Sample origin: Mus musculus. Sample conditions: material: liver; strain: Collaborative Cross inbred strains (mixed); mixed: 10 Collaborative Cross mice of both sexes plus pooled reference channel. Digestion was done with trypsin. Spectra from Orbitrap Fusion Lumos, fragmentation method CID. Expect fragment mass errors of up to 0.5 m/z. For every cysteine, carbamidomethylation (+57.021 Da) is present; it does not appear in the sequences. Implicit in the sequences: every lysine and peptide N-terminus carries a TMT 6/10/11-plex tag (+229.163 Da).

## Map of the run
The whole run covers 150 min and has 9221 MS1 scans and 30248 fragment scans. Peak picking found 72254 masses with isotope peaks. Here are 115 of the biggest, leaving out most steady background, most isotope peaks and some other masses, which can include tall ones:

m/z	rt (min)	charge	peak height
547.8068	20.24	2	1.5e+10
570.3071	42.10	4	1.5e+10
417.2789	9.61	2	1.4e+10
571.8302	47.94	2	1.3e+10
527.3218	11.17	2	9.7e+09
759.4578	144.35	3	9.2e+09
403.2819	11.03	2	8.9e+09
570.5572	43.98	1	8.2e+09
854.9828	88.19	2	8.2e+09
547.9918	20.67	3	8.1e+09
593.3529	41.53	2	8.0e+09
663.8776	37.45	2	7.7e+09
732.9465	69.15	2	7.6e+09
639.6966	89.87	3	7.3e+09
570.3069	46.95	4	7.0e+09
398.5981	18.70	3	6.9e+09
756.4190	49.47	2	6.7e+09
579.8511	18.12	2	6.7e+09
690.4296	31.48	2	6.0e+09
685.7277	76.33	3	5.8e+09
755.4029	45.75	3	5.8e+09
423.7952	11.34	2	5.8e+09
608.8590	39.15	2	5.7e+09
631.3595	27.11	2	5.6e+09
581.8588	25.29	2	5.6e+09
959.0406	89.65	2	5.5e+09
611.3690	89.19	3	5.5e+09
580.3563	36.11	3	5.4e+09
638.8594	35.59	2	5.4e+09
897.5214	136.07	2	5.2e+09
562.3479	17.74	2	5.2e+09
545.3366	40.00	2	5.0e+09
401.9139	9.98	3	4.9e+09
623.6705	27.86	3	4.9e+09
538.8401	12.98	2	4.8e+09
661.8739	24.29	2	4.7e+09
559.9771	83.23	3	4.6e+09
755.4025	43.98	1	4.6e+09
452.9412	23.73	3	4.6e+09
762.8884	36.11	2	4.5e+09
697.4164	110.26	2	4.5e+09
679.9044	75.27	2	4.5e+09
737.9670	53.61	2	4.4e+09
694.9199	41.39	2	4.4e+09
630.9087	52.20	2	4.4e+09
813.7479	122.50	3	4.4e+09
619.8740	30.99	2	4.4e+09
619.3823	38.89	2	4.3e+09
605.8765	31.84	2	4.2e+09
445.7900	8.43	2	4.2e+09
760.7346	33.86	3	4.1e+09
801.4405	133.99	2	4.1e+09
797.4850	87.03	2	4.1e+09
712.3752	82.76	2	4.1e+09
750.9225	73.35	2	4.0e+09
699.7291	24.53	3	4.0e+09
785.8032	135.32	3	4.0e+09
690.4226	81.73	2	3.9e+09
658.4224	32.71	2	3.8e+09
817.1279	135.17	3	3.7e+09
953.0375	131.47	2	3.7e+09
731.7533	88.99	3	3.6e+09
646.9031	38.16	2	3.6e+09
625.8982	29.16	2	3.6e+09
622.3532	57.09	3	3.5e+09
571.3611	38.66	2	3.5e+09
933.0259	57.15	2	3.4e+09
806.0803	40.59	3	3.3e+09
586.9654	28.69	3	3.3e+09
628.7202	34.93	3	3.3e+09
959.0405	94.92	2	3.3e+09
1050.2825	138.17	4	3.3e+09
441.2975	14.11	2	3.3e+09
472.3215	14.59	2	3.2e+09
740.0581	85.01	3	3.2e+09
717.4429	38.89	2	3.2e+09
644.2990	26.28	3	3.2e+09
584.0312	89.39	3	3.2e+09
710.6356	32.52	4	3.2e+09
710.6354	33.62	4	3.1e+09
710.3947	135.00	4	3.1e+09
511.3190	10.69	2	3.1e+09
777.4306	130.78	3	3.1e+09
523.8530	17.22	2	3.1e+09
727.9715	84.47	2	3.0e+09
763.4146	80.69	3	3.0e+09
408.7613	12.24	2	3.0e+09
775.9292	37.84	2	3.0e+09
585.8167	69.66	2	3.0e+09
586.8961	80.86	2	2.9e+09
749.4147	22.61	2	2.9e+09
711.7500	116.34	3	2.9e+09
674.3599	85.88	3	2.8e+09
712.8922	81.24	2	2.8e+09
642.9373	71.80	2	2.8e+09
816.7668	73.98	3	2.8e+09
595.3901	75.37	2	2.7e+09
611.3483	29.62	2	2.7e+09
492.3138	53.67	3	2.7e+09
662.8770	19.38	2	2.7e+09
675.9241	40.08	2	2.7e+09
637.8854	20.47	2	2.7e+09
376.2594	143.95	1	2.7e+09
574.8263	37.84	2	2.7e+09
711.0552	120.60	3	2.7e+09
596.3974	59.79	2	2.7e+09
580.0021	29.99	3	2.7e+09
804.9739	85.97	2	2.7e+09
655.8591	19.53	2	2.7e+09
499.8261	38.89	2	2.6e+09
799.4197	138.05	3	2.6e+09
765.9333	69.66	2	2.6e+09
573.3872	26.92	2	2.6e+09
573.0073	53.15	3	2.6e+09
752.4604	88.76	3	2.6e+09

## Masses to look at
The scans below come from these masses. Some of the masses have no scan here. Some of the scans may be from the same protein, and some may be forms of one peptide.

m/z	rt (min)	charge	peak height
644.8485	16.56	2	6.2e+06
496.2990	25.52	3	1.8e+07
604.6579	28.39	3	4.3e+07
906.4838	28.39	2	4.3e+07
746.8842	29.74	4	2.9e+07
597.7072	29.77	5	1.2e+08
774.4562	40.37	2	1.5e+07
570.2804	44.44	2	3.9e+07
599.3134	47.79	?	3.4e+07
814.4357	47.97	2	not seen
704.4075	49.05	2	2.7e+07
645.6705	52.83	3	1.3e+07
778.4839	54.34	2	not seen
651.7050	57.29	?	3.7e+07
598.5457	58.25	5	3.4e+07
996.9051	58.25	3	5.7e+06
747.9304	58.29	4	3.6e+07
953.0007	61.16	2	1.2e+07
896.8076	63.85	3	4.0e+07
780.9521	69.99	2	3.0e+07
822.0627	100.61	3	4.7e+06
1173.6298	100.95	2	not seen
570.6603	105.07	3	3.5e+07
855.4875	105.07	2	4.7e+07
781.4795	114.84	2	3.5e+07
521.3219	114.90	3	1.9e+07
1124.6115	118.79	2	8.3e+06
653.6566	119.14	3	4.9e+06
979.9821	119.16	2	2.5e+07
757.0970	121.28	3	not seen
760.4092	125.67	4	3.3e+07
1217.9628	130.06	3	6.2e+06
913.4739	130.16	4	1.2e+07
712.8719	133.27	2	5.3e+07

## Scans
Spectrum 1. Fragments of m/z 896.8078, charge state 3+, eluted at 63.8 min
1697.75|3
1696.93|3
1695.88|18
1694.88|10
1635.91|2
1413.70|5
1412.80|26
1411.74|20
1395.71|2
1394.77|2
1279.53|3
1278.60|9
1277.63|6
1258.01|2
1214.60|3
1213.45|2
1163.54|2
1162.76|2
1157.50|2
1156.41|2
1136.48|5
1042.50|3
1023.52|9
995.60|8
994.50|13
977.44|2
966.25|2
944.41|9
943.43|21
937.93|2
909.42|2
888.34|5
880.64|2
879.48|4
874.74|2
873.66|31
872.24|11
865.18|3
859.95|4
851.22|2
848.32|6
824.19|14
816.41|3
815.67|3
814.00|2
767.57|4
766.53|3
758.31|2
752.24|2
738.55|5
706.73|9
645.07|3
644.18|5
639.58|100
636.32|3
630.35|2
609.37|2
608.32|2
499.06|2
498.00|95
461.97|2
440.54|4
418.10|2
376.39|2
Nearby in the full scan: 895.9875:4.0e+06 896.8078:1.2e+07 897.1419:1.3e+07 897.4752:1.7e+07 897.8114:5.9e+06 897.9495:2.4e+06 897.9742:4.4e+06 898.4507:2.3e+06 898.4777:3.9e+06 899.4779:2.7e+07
Proposed peptide: ARPVILDPADPTGNVAGGNPEGWR
Match confidence: 99%
Protein: 2'-5'-oligoadenylate synthase 1A (Oas1a, P11928)
Labelled peaks: y3 at 418.10, y5 at 644.18, y6 at 758.31, y8 at 872.24, y9 at 943.43, y10 at 1042.50, y12 at 1213.45, y14 at 1411.74, y14^2+ at 706.73, y17 at 1694.88, b5 at 766.53, b6 at 879.48, b7 at 994.50, b7^2+ at 498.00, b10 at 1277.63, b10^2+ at 639.58, b14^2+ at 824.19, b15^2+ at 873.66, b18^2+ at 966.25, b19^2+ at 1023.52, b4-NH3 at 636.32, b6 M+1 at 880.64, y9 M+1 at 944.41, b7 M+1 at 995.60

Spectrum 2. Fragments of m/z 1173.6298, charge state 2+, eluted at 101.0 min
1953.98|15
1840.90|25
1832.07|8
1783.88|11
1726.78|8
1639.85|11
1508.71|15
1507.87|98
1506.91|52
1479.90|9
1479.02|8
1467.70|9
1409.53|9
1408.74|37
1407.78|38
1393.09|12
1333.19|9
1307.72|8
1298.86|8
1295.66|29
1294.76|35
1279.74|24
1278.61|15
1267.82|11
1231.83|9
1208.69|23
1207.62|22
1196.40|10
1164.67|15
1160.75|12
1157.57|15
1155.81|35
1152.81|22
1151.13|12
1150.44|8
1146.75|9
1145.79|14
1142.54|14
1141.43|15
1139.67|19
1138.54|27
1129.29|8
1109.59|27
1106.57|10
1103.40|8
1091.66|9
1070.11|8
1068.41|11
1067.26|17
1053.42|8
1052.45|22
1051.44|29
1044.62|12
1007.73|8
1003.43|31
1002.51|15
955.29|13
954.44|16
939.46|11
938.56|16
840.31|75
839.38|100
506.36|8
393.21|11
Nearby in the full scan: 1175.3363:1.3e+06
Proposed peptide: YLGGSSCIAGVLVPVQ[+0.9840]GEPGR
Match confidence: 80%
Other candidates: YLGGSSCIAGVLVPVQGEPGR as its M+1 isotope - 10%
Either deamidation, or the instrument picked a heavier isotope.
Protein: Epiplakin (Eppk1, Q8R0W0)
Labelled peaks, assuming the first: y12 at 1208.69, y13 at 1279.74, y16 at 1639.85, y17 at 1726.78, y18 at 1783.88, y19 at 1840.90, y20 at 1953.98, b1 at 393.21, b2 at 506.36, b7 at 954.44, b9 at 1138.54, b11 at 1294.76, b12 at 1407.78, b13 at 1506.91, b16 at 1832.07, precursor-H2O^2+ at 1164.67, b9 M+1 at 1139.67, b11 M+1 at 1295.66, b12 M+1 at 1408.74

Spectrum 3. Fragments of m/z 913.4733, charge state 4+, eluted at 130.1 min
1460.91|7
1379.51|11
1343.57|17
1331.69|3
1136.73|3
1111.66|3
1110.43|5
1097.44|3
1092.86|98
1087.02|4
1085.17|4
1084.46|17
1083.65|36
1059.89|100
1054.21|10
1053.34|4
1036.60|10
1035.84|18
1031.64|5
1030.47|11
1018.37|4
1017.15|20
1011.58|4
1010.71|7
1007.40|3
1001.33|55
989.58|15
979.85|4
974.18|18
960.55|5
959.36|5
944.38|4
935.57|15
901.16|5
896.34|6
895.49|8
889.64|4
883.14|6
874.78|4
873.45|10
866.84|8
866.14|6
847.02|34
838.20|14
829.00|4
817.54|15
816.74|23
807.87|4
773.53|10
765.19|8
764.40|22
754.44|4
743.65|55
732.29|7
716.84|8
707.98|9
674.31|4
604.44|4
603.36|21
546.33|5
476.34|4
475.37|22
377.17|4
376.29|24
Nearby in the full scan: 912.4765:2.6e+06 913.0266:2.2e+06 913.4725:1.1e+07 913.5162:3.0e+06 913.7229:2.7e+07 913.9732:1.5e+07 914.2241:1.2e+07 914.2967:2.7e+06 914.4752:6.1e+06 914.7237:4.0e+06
Proposed peptide: TVVAMDLAGDETIEGSSLFPGHVEAYEGAVK
Match confidence: 99%
Protein: Adenosine deaminase (Ada, P03958)
Labelled peaks: y1 at 376.29, y2 at 475.37, y3 at 546.33, y4 at 603.36, y5 at 732.29, y6 at 895.49, y12^2+ at 743.65, y14^2+ at 873.45, y26^3+ at 974.18, b7 at 959.36, b8 at 1030.47, b13^2+ at 773.53, b14^2+ at 838.20, b15^2+ at 866.84, b19^2+ at 1083.65, b24^2+ at 1343.57, b18-H2O^2+ at 1001.33, y1 M+1 at 377.17, y2 M+1 at 476.34, y4 M+1 at 604.44, b8 M+1 at 1031.64

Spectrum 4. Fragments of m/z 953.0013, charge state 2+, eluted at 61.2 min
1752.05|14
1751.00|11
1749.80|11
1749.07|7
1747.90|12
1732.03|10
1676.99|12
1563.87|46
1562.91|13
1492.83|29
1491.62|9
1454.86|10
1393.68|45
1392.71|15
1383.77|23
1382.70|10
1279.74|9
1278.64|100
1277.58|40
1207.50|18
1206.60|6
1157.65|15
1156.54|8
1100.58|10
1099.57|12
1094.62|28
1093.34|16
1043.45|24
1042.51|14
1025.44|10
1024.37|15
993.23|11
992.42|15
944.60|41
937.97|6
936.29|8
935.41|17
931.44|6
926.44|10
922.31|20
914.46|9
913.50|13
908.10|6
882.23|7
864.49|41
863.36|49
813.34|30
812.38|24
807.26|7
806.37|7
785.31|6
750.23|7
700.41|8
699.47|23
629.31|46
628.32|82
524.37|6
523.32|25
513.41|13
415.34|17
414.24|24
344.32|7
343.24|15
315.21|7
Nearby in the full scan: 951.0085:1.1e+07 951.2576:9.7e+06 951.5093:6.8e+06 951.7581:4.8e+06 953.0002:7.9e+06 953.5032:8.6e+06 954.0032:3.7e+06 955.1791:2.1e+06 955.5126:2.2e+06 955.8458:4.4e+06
Proposed peptide: LAVDALTEGGPEAYNR
Match confidence: 99%
Protein: Protein FAM83H (Fam83h, Q148V8)
Labelled peaks: y4 at 523.32, y7 at 806.37, y8 at 863.36, y9 at 992.42, y10 at 1093.34, y11 at 1206.60, y12 at 1277.58, y13 at 1392.71, y14 at 1491.62, y15 at 1562.91, b1 at 343.24, b2 at 414.24, b3 at 513.41, b4 at 628.32, b5 at 699.47, b6 at 812.38, b7 at 913.50, b8 at 1042.51, b9 at 1099.57, b10 at 1156.54, b12 at 1382.70, a1 at 315.21, y4 M+1 at 524.37, b5 M+1 at 700.41, b7 M+1 at 914.46, y9 M+1 at 993.23, b9 M+1 at 1100.58

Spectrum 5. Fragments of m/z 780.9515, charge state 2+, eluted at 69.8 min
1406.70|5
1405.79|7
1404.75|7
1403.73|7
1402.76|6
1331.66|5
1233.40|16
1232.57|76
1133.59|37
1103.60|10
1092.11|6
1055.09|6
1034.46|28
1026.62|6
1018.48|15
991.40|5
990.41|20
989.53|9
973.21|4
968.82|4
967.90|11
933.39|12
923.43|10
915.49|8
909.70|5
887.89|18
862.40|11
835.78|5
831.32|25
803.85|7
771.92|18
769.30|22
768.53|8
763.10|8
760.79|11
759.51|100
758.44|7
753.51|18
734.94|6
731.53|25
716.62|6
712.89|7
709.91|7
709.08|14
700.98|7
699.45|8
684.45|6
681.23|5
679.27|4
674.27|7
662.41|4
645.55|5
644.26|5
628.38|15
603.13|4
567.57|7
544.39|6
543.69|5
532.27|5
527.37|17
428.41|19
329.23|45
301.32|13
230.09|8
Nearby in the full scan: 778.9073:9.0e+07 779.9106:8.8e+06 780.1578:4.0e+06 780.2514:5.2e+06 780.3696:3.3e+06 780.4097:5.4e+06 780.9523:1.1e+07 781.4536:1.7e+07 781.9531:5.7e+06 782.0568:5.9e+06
Proposed peptide: VVVTASFGIEPGR
Match confidence: 99%
Protein: Acyl-CoA synthetase short-chain family member 3, mitochondrial (Acss3, Q14DH7)
Labelled peaks: y8 at 862.40, y9 at 933.39, y10 at 1034.46, y11 at 1133.59, y12 at 1232.57, b2 at 428.41, b3 at 527.37, b5 at 699.45, b8 at 990.41, b9 at 1103.60, b6-H2O at 768.53, a1 at 301.32, b1 or y3 at 329.23, b4 or y6 at 628.38, precursor-H2O^2+ at 771.92, b8 M+1 at 991.40, y12 M+1 at 1233.40

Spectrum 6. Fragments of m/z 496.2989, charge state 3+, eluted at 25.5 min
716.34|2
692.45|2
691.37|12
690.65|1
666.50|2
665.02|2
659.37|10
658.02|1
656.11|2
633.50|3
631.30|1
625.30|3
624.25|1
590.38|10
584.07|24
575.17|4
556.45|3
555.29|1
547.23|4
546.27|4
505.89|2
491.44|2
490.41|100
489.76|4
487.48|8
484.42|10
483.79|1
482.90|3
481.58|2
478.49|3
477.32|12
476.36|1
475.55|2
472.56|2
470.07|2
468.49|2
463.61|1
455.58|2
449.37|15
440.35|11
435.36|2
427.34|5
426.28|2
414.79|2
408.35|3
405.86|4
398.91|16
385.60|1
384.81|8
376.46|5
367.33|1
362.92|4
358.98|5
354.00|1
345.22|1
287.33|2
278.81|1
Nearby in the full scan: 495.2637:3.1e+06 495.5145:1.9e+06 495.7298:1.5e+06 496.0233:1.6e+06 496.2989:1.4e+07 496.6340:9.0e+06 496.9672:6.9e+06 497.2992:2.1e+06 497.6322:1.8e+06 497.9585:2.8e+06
Proposed peptide: GVCIHTLTK
Match confidence: 99%
Protein: F-box-like/WD repeat-containing protein TBL1X (Tbl1x, Q9QXE7)
Labelled peaks: y2 at 477.32, y3 at 590.38, y4 at 691.37, y5^2+ at 414.79, b3 at 546.27, b4 at 659.37, b5^2+ at 398.91, b6^2+ at 449.37, b8^2+ at 556.45, b6-H2O^2+ at 440.35, precursor-H2O^3+ at 490.41, y2 M+1 at 478.49, y4 M+1 at 692.45

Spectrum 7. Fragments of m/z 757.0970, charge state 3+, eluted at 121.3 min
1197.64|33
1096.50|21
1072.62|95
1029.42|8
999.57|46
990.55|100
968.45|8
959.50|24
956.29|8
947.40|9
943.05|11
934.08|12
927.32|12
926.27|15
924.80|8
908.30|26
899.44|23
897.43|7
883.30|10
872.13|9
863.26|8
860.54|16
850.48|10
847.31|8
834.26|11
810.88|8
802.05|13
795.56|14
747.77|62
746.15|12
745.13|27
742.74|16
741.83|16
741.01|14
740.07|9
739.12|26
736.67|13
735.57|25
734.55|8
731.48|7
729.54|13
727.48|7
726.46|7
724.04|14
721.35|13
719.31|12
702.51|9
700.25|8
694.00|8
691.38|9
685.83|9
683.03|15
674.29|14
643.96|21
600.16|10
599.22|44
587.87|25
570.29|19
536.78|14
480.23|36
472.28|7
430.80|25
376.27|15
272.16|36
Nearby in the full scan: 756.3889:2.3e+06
Proposed peptide: SYPGLLVIPQAVQDSSLPR
Match confidence: 99%
Protein: Myotubularin-related protein 13 (Sbf2, E9PXF8)
Labelled peaks: y2 at 272.16, y4 at 472.28, y6 at 674.29, y11 at 1197.64, y11^2+ at 599.22, b2 at 480.23, b6 at 860.54, b7 at 959.50, b8 at 1072.62, b12^2+ at 734.55, b15^2+ at 899.44, b16^2+ at 943.05, b17^2+ at 999.57, b16-H2O^2+ at 934.08, b17-H2O^2+ at 990.55, y16^2+ or b14-H2O^2+ at 847.31

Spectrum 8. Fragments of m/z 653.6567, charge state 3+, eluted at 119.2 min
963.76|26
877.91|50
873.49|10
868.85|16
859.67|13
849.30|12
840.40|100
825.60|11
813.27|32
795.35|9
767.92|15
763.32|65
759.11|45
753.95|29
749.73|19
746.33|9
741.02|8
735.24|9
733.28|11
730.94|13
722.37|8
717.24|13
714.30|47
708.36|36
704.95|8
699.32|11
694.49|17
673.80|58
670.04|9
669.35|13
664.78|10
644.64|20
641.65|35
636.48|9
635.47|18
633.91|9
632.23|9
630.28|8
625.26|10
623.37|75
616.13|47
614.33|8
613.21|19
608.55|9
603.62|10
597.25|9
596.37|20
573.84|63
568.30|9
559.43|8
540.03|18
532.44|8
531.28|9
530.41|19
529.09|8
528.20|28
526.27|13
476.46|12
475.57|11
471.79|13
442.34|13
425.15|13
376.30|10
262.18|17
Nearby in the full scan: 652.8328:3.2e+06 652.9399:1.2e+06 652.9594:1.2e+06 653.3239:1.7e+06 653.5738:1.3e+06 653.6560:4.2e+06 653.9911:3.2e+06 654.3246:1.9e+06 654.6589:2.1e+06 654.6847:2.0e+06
Proposed peptide: LVSSPCCIVTSTYGW
Match confidence: 90%
Protein: Heat shock protein HSP 90-beta (Hsp90ab1, P11499)
Labelled peaks: y2 at 262.18, y3 at 425.15, y4 at 526.27, y5 at 613.21, y6 at 714.30, y7 at 813.27, b2 at 442.34, b4 at 616.13, b6 at 873.49, b8^2+ at 573.84, b9^2+ at 623.37, b10^2+ at 673.80, b11^2+ at 717.24, b12^2+ at 767.92, b13^2+ at 849.30, b14^2+ at 877.91, b11-H2O^2+ at 708.36, b12-H2O^2+ at 759.11, b13-H2O^2+ at 840.40, y5 M+1 at 614.33

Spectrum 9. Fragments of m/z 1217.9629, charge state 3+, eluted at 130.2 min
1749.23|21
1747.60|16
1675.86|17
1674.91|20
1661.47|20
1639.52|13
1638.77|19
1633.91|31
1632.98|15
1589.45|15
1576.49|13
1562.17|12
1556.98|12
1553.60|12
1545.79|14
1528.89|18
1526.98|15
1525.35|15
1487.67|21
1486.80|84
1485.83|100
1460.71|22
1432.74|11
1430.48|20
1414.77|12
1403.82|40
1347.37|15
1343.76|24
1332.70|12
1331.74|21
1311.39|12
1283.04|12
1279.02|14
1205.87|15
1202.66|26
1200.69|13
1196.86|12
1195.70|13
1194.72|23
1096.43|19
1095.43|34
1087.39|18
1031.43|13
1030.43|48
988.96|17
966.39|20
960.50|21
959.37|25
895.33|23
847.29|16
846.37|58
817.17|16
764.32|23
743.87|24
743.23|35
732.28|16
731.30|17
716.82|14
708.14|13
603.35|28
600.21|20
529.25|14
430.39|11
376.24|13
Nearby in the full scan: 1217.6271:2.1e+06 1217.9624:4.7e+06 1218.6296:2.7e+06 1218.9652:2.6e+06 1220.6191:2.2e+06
Proposed peptide: TVVAMDLAGDETIEGSSLFPGHVEAYEGAVK as its M+1 isotope
Match confidence: 99%
Protein: Adenosine deaminase (Ada, P03958)
Labelled peaks: y1 at 376.24, y4 at 603.35, y6 at 895.33, y7 at 966.39, y8 at 1095.43, y9 at 1194.72, y12 at 1485.83, y12^2+ at 743.23, y13 at 1632.98, y17^2+ at 988.96, y22^2+ at 1283.04, y23^2+ at 1311.39, y28^2+ at 1562.17, b2 at 430.39, b3 at 529.25, b4 at 600.21, b5 at 731.30, b6 at 846.37, b7 at 959.37, b8 at 1030.43, b9 at 1087.39, b10 at 1202.66, b12 at 1432.74, b13 at 1545.79, b14 at 1674.91, b23^2+ at 1279.02, b30^2+ at 1638.77, y21^3+ or y13^2+ at 817.17, y10 or b11 at 1331.74, y26^2+ or b26^2+ at 1460.71, b6 M+1 at 847.29, b8 M+1 at 1031.43, y8 M+1 at 1096.43, y9 M+1 at 1195.70, y12 M+1 at 1486.80, b14 M+1 at 1675.86

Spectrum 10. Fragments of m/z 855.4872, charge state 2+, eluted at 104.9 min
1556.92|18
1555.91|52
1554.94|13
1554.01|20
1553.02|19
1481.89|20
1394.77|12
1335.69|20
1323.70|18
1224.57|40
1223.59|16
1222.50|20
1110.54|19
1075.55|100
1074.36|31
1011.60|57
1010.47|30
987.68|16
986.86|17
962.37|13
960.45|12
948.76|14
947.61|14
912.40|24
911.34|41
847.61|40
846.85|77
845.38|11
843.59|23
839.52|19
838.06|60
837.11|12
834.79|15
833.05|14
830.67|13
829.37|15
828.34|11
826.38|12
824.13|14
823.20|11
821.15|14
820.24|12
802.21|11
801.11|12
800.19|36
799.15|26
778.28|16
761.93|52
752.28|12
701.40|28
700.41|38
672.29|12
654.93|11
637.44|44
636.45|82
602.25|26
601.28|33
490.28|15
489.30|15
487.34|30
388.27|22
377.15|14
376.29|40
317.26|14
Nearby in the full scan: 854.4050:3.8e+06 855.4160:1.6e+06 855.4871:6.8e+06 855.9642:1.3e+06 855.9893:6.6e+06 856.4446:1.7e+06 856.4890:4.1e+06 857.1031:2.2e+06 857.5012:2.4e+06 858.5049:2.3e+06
Proposed peptide: SAVNVVCDFLK
Match confidence: 99%
Protein: 2'-5'-oligoadenylate synthase 1A (Oas1a, P11928)
Labelled peaks: y1 at 376.29, y2 at 489.30, y3 at 636.45, y5 at 911.34, y6 at 1010.47, b1 at 317.26, b2 at 388.27, b3 at 487.34, b4 at 601.28, b5 at 700.41, b8 at 1074.36, precursor-H2O^2+ at 846.85, y1 M+1 at 377.15, y3 M+1 at 637.44, y5 M+1 at 912.40

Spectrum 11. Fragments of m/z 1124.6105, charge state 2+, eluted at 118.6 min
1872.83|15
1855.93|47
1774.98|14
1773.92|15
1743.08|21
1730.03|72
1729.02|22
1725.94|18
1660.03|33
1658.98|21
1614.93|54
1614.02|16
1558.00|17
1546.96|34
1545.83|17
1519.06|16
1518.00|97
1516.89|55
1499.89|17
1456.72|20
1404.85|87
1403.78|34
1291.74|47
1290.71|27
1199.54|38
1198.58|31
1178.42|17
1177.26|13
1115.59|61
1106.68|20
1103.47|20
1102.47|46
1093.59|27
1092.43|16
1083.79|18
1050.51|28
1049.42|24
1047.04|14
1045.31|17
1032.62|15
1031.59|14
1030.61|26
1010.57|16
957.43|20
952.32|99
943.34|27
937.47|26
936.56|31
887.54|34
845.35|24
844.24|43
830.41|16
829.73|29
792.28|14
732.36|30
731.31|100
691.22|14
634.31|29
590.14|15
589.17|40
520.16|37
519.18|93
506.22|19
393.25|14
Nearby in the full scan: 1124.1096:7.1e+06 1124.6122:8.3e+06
Proposed peptide: YLQGTGSIAGLLLPDSQ[+0.9840]ER
Match confidence: 55%
Other candidates: something unlisted - 45%
Protein: Epiplakin (Eppk1, Q8R0W0), if the peptide is right
Labelled peaks: y11 at 1199.54, y14 at 1456.72, y15 at 1558.00, y16 at 1614.93, y17 at 1743.08, y18 at 1855.93, b1 at 393.25, b2 at 506.22, b3 at 634.31, b4 at 691.22, b5 at 792.28, b7 at 936.56, b8 at 1049.42, b11 at 1290.71, b12 at 1403.78, b13 at 1516.89, b14 at 1614.02, b15 at 1729.02, y17-NH3 at 1725.94, b8-NH3 at 1032.62, b13-NH3 at 1499.89, precursor-H2O^2+ at 1115.59

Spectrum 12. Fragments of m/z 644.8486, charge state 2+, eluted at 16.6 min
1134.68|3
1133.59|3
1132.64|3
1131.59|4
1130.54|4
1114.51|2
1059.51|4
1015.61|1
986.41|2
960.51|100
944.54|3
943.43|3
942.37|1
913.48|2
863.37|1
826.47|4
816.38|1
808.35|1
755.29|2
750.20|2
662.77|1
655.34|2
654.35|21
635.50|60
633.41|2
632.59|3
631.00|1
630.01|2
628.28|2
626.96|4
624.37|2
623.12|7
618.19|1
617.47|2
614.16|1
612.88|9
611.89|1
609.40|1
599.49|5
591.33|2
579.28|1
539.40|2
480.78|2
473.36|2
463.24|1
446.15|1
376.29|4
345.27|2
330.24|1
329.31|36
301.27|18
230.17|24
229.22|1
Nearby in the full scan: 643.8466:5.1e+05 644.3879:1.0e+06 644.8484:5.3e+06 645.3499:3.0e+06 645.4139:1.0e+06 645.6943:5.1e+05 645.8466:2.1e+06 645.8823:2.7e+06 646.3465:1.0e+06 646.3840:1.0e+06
Proposed peptide: VPLDTACQR
Match confidence: 99%
Protein: Epiplakin (Eppk1, Q8R0W0)
Labelled peaks: y6 at 750.20, y8 at 960.51, b1 at 329.31, b3 at 539.40, b4 at 654.35, b6 at 826.47, b7 at 986.41, b8 at 1114.51, y5-H2O at 617.47, y8-NH3 at 943.43, a1 at 301.27, b4 M+1 at 655.34

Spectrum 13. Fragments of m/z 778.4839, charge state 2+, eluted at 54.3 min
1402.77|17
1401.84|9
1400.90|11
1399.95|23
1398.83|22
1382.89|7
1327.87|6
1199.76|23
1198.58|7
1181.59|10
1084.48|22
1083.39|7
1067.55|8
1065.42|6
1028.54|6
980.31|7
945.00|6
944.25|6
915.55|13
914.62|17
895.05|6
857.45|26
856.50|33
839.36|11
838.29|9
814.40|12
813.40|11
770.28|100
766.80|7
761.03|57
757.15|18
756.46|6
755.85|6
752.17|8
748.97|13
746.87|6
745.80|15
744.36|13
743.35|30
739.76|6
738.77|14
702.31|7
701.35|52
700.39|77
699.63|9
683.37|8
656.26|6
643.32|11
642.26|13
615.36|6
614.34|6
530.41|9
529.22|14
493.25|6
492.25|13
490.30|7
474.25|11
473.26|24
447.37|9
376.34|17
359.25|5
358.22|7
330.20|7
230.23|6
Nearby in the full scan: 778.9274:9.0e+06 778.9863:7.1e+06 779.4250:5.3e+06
Proposed peptide: QGNLTLPLNK
Match confidence: 99%
Protein: NAD kinase 2, mitochondrial (Nadk2, Q8C5H8)
Labelled peaks: y1 at 376.34, y2 at 490.30, y4 at 700.39, y5 at 813.40, y6 at 914.62, y9 at 1198.58, b3 at 529.22, b4 at 642.26, b5 at 743.35, b6 at 856.50, y2-NH3 at 473.26, y4-NH3 at 683.37, y9-NH3 at 1181.59, b6-NH3 at 839.36, a1 at 330.20, a4 at 614.34, precursor-NH3^2+ at 770.28, y2-NH3 M+1 at 474.25, b5 M+1 at 744.36

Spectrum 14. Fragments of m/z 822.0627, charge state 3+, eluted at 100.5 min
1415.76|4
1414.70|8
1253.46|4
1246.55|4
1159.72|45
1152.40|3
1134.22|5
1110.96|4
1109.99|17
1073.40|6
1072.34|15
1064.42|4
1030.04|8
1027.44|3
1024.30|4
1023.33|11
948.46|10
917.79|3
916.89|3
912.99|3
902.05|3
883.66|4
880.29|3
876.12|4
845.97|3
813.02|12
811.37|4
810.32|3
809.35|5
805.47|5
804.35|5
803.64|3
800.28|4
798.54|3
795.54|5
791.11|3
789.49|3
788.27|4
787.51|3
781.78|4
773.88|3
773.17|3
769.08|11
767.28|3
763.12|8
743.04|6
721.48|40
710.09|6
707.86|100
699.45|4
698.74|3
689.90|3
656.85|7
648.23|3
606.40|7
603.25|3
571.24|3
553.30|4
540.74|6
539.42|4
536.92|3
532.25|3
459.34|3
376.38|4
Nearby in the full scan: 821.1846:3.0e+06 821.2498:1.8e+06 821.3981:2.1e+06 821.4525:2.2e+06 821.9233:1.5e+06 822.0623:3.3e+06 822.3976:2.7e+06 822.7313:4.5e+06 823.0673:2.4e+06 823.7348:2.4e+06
Proposed peptide: RGFEVVYMTEPIDEYCVQ
Match confidence: 99%
Protein: Heat shock protein HSP 90-beta (Hsp90ab1, P11499)
Labelled peaks: y6 at 813.02, y8 at 1023.33, y9 at 1152.40, y10 at 1253.46, b9^2+ at 656.85, b10^2+ at 721.48, b14^2+ at 948.46, b15^2+ at 1030.04, b16^2+ at 1109.99, b17^2+ at 1159.72, y8 M+1 at 1024.30

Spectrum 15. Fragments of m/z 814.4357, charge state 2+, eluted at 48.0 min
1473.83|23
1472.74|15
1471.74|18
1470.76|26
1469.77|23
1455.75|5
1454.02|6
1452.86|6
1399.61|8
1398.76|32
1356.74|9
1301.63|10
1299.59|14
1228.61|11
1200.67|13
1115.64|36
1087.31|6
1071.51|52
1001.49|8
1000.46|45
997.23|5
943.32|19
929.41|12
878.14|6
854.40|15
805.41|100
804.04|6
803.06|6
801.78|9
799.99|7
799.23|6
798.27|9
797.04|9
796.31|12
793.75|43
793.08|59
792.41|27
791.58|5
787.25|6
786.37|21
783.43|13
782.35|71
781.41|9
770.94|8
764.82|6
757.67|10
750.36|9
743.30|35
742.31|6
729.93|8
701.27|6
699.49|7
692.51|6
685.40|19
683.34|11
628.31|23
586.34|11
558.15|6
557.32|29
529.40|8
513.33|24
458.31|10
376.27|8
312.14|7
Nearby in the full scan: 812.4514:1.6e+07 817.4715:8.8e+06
Proposed peptide: PTEAGPFGELAGPR
Match confidence: 99%
Protein: Protein FAM83H (Fam83h, Q148V8)
Labelled peaks: y5 at 513.33, y7 at 699.49, y9 at 943.32, y10 at 1000.46, y11 at 1071.51, y12 at 1200.67, y13 at 1301.63, b3 at 557.32, b4 at 628.31, b5 at 685.40, b6 at 782.35, b7 at 929.41, b9 at 1115.64, b10 at 1228.61, b11 at 1299.59, b12 at 1356.74, y3-NH3 at 312.14, a3 at 529.40, precursor-H2O^2+ at 805.41, b3 M+1 at 558.15, b6 M+1 at 783.43, y10 M+1 at 1001.49

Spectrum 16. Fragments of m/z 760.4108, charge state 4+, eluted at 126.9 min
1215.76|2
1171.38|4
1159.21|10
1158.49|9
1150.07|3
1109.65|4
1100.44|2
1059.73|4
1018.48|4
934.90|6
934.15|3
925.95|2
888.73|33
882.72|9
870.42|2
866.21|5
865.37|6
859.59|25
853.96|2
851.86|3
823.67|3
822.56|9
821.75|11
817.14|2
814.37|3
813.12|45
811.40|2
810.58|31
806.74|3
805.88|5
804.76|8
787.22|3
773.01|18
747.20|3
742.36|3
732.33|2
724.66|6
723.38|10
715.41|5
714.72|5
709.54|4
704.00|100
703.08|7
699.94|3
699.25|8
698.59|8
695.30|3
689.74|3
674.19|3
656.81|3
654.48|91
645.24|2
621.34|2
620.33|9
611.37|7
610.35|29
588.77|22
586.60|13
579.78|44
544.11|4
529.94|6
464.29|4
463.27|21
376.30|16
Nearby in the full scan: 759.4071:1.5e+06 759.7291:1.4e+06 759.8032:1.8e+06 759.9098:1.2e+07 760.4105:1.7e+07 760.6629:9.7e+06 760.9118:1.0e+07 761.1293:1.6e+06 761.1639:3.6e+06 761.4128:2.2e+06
Proposed peptide: STTTPVNQIQETISNNCVVIFSK
Match confidence: 90%
Protein: Glutaredoxin-2, mitochondrial (Glrx2, Q923X4)
Labelled peaks: y1 at 376.30, y2 at 463.27, y3 at 610.35, y4 at 723.38, y5 at 822.56, y13^2+ at 870.42, b4 at 620.33, b9^2+ at 586.60, b13^2+ at 821.75, b19^2+ at 1158.49, b13-H2O^2+ at 813.12, y10^2+ or b5-H2O at 699.25, y2 M+1 at 464.29, y3 M+1 at 611.37, b4 M+1 at 621.34, y5 M+1 at 823.67

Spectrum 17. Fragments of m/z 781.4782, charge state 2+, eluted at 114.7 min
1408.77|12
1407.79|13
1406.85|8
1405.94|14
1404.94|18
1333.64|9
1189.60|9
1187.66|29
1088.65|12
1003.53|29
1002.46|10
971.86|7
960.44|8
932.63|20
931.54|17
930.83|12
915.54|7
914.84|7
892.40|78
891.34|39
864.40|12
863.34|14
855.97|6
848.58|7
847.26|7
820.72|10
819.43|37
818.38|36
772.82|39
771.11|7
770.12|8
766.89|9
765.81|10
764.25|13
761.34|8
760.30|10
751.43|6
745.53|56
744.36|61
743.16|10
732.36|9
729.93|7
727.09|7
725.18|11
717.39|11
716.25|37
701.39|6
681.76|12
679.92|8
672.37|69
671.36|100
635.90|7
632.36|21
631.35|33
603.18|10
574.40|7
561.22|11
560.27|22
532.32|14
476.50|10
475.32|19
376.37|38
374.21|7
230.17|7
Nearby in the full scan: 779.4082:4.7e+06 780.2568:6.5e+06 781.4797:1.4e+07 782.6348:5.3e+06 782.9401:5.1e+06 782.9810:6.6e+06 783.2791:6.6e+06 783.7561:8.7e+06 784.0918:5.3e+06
Proposed peptide: SGWALFPVVK
Match confidence: 99%
Protein: Epiplakin (Eppk1, Q8R0W0)
Labelled peaks: y1 at 376.37, y2 at 475.32, y3 at 574.40, y4 at 671.36, y5 at 818.38, y6 at 931.54, y7 at 1002.46, b2 at 374.21, b3 at 560.27, b4 at 631.35, b5 at 744.36, b6 at 891.34, a3 at 532.32, precursor-H2O^2+ at 772.82

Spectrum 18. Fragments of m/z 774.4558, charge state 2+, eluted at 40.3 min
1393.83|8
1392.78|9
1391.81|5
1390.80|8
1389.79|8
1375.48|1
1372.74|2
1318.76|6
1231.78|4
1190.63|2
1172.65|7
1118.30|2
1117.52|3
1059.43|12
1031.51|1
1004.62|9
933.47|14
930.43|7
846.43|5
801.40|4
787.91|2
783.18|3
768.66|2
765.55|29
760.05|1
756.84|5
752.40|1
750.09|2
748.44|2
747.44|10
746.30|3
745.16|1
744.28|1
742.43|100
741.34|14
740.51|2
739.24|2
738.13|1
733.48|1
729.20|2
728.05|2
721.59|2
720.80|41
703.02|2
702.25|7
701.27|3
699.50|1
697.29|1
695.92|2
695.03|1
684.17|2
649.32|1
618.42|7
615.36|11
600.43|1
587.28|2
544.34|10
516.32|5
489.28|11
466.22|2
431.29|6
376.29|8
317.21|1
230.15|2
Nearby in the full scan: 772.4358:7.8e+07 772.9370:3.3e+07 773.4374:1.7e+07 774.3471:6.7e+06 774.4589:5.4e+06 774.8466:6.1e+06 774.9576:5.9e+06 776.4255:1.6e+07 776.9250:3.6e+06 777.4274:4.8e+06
Proposed peptide: none found

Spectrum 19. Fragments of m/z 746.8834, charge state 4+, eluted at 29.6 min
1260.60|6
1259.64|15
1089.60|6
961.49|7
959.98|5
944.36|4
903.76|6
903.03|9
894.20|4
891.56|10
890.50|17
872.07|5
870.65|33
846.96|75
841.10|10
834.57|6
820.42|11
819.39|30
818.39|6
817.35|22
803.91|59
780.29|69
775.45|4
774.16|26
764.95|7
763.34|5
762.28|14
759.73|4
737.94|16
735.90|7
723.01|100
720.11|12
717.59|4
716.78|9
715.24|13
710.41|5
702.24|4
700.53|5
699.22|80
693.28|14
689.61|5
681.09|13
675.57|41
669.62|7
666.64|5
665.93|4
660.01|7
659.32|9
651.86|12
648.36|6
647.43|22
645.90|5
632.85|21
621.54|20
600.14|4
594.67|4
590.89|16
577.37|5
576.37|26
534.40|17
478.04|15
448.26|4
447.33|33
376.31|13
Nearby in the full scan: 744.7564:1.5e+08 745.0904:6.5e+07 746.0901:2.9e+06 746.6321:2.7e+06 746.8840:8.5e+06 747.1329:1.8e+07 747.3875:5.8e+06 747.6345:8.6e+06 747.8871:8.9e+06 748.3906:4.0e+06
Proposed peptide: GCALADHLLHTQPHDGAAAGDAEAK
Match confidence: 99%
Protein: Tripeptidyl-peptidase 2 (Tpp2, Q64514)
Labelled peaks: y1 at 376.31, y2 at 447.33, y3 at 576.37, y4 at 647.43, y6 at 819.39, y7 at 890.50, y8 at 961.49, y10 at 1089.60, y13^2+ at 720.11, y15^2+ at 834.57, y16^2+ at 903.03, b6 at 817.35, b7^2+ at 478.04, b8^2+ at 534.40, b9^2+ at 590.89, b10^2+ at 659.32, b12^2+ at 774.16, b15^3+ at 632.85, b16^3+ at 651.86, b17^3+ at 675.57, b18^3+ at 699.22, b19^3+ at 723.01, b21^3+ at 780.29, b22^3+ at 803.91, b24^3+ at 870.65, b12-H2O^2+ at 764.95, y23^3+ or b23^3+ at 846.96, y2 M+1 at 448.26, y3 M+1 at 577.37, y4 M+1 at 648.36, b6 M+1 at 818.39, y6 M+1 at 820.42, y7 M+1 at 891.56

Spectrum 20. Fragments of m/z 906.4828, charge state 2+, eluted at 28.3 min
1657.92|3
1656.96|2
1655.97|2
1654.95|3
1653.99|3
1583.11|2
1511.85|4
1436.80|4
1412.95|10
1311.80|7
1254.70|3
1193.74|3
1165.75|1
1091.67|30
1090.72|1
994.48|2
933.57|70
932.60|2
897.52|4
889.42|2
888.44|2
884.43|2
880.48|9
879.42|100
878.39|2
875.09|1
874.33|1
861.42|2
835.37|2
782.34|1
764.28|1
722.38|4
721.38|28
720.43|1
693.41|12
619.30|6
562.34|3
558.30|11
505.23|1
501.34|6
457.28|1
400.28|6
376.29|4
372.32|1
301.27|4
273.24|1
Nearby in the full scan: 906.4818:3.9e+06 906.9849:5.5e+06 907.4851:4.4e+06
Proposed peptide: AVTGYPDPYGGEK
Match confidence: 99%
Protein: Epiplakin (Eppk1, Q8R0W0)
Labelled peaks: y1 at 376.29, y3 at 562.34, y4 at 619.30, y6 at 879.42, y8 at 1091.67, y9 at 1254.70, y10 at 1311.80, y11 at 1412.95, y12 at 1511.85, b1 at 301.27, b2 at 400.28, b3 at 501.34, b4 at 558.30, b5 at 721.38, b7 at 933.57, b9 at 1193.74, b12 at 1436.80, y6-H2O at 861.42, a1 at 273.24, a2 at 372.32, a5 at 693.41, precursor-H2O^2+ at 897.52, b5 M+1 at 722.38, y6 M+1 at 880.48

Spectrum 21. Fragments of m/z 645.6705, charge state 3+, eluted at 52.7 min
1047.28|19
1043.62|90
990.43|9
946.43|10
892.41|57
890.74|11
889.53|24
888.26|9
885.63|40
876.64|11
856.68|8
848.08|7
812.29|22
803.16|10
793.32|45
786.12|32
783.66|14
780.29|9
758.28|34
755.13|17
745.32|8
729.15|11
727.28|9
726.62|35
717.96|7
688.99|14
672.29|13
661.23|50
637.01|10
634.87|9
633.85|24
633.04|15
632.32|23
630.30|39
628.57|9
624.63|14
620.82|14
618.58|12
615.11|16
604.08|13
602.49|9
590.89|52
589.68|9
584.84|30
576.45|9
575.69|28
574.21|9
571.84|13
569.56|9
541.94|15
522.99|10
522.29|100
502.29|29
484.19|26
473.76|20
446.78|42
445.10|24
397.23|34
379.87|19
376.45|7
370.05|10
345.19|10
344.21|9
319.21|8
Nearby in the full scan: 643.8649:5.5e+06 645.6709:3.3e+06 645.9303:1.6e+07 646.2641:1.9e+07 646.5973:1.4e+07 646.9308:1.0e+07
Proposed peptide: SGQAGYVPCNILAEAR
Match confidence: 90%
Protein: Epidermal growth factor receptor kinase substrate 8-like protein 2 (Eps8l2, Q99K30)
Labelled peaks: y6 at 672.29, y8 at 946.43, y8^2+ at 473.76, y9 at 1043.62, y9^2+ at 522.29, y10^2+ at 571.84, b3 at 502.29, b5 at 630.30, b6 at 793.32, b7 at 892.41, b10^2+ at 632.32, b11^2+ at 688.99, b12^2+ at 745.32, b3-H2O at 484.19

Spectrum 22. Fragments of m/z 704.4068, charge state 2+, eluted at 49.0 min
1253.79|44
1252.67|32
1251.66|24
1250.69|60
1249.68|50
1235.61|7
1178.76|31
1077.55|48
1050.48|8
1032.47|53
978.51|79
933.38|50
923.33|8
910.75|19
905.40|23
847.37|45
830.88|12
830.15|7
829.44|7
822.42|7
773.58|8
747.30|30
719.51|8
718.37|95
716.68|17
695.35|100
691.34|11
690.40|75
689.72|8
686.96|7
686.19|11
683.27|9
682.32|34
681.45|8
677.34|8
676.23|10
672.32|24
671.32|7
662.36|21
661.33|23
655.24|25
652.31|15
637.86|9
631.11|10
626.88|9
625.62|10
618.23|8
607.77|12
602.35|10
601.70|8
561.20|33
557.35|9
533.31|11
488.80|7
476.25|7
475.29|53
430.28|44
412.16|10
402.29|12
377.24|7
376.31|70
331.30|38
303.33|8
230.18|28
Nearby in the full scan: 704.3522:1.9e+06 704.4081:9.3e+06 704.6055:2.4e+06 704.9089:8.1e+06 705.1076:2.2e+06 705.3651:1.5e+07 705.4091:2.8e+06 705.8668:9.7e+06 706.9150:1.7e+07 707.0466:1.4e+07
Proposed peptide: TVMEGWVK
Match confidence: 99%
Protein: Hydroxyacyl-thioester dehydratase type 2 (Rpp14, J3QMX0)
Labelled peaks: y1 at 376.31, y2 at 475.29, y3 at 661.33, y4 at 718.37, y5 at 847.37, y6 at 978.51, y7 at 1077.55, b1 at 331.30, b2 at 430.28, b3 at 561.20, b4 at 690.40, b5 at 747.30, b6 at 933.38, b7 at 1032.47, y5-H2O at 829.44, b2-H2O at 412.16, b4-H2O at 672.32, a2 at 402.29, a3 at 533.31, a6 at 905.40, precursor-H2O^2+ at 695.35, y1 M+1 at 377.24, y2 M+1 at 476.25, b4 M+1 at 691.34, y4 M+1 at 719.51

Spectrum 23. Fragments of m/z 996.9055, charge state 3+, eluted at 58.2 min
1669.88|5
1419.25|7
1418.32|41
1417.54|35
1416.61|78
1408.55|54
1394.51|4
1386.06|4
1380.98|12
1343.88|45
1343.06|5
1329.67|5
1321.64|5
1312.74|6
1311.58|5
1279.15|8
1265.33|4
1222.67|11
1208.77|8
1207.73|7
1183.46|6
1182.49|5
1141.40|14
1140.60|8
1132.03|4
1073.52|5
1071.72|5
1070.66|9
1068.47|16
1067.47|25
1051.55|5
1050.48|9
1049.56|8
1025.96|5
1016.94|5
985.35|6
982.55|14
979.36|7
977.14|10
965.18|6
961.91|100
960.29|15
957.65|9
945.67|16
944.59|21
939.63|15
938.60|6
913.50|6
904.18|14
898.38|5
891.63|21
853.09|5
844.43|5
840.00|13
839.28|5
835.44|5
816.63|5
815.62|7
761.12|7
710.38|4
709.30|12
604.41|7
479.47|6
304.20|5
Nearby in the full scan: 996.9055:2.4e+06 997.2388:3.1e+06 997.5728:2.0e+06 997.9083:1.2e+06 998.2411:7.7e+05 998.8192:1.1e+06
Proposed peptide: GTKVILHLKEDQTEYLEER
Match confidence: 99%
Protein: Heat shock protein HSP 90-beta (Hsp90ab1, P11499) (or a close relative)
Labelled peaks: y2 at 304.20, y5 at 709.30, y8 at 1067.47, y9 at 1182.49, y10 at 1311.58, y12^2+ at 891.63, y13^2+ at 960.29, y15^2+ at 1073.52, b4 at 844.43, b5 at 957.65, b5^2+ at 479.47, b6 at 1070.66, b7 at 1207.73, b7^2+ at 604.41, b9^2+ at 840.00, b10^2+ at 904.18, b11^2+ at 961.91, b14^2+ at 1140.60, b15^2+ at 1222.67, b16^2+ at 1279.15, y8-H2O at 1049.56, y8-NH3 at 1050.48, b5-H2O at 939.63, y5 M+1 at 710.38, y8-NH3 M+1 at 1051.55, y8 M+1 at 1068.47, b6 M+1 at 1071.72

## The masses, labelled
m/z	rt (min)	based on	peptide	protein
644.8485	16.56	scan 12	VPLDTACQR	Eppk1
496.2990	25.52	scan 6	GVCIHTLTK	Tbl1x
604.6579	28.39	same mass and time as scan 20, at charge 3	AVTGYPDPYGGEK	Eppk1
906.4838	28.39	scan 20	AVTGYPDPYGGEK	Eppk1
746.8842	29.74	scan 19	GCALADHLLHTQPHDGAAAGDAEAK	Tpp2
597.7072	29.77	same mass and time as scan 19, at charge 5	GCALADHLLHTQPHDGAAAGDAEAK	Tpp2
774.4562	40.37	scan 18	unlabelled	-
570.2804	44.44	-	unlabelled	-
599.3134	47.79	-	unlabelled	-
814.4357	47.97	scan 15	PTEAGPFGELAGPR	Fam83h
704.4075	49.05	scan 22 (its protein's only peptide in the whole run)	TVMEGWVK	Rpp14 (rests on one peptide)
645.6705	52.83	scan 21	SGQAGYVPCNILAEAR	Eps8l2
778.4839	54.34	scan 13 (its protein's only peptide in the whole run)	QGNLTLPLNK	Nadk2 (rests on one peptide)
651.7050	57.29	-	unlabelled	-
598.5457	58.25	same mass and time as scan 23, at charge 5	GTKVILHLKEDQTEYLEER	Hsp90ab1 (or a close relative)
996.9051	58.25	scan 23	GTKVILHLKEDQTEYLEER	Hsp90ab1 (or a close relative)
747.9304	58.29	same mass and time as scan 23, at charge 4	GTKVILHLKEDQTEYLEER	Hsp90ab1 (or a close relative)
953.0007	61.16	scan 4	LAVDALTEGGPEAYNR	Fam83h
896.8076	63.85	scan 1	ARPVILDPADPTGNVAGGNPEGWR	Oas1a
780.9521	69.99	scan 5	VVVTASFGIEPGR	Acss3
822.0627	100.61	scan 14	RGFEVVYMTEPIDEYCVQ	Hsp90ab1
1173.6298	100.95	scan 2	YLGGSSCIAGVLVPVQ[+0.9840]GEPGR (uncertain)	Eppk1
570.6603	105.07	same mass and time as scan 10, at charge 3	SAVNVVCDFLK	Oas1a
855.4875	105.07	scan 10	SAVNVVCDFLK	Oas1a
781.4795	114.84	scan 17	SGWALFPVVK	Eppk1
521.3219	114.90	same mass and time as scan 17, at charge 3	SGWALFPVVK	Eppk1
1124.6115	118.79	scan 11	YLQGTGSIAGLLLPDSQ[+0.9840]ER (uncertain)	Eppk1, if the peptide is right
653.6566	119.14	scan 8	LVSSPCCIVTSTYGW	Hsp90ab1
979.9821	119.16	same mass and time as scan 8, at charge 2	LVSSPCCIVTSTYGW	Hsp90ab1
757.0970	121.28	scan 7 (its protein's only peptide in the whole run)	SYPGLLVIPQAVQDSSLPR	Sbf2 (rests on one peptide)
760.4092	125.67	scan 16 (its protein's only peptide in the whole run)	STTTPVNQIQETISNNCVVIFSK	Glrx2 (rests on one peptide)
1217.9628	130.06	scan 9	TVVAMDLAGDETIEGSSLFPGHVEAYEGAVK as its M+1 isotope	Ada
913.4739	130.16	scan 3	TVVAMDLAGDETIEGSSLFPGHVEAYEGAVK	Ada
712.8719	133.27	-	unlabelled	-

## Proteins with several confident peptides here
- Scans 1 and 10: 2 peptides of 2'-5'-oligoadenylate synthase 1A (Oas1a, P11928). These scans cover residues 33-43 and 296-319 of its 367 residues.
- Scans 2, 12, 17 and 20: 4 peptides of Epiplakin (Eppk1, Q8R0W0). These scans cover residues 125-137, 2033-2041, 2086-2095 and 2742-2762 of its 6548 residues. Scan 11 may belong here too.
- Scans 4 and 15: 2 peptides of Protein FAM83H (Fam83h, Q148V8). These scans cover residues 30-45 and 379-392 of its 1209 residues.
- Scans 8, 14 and 23: 3 peptides of Heat shock protein HSP 90-beta (Hsp90ab1, P11499). These scans cover residues 178-196, 506-523 and 584-598 of its 724 residues. 1 of the peptides could also come from a close relative.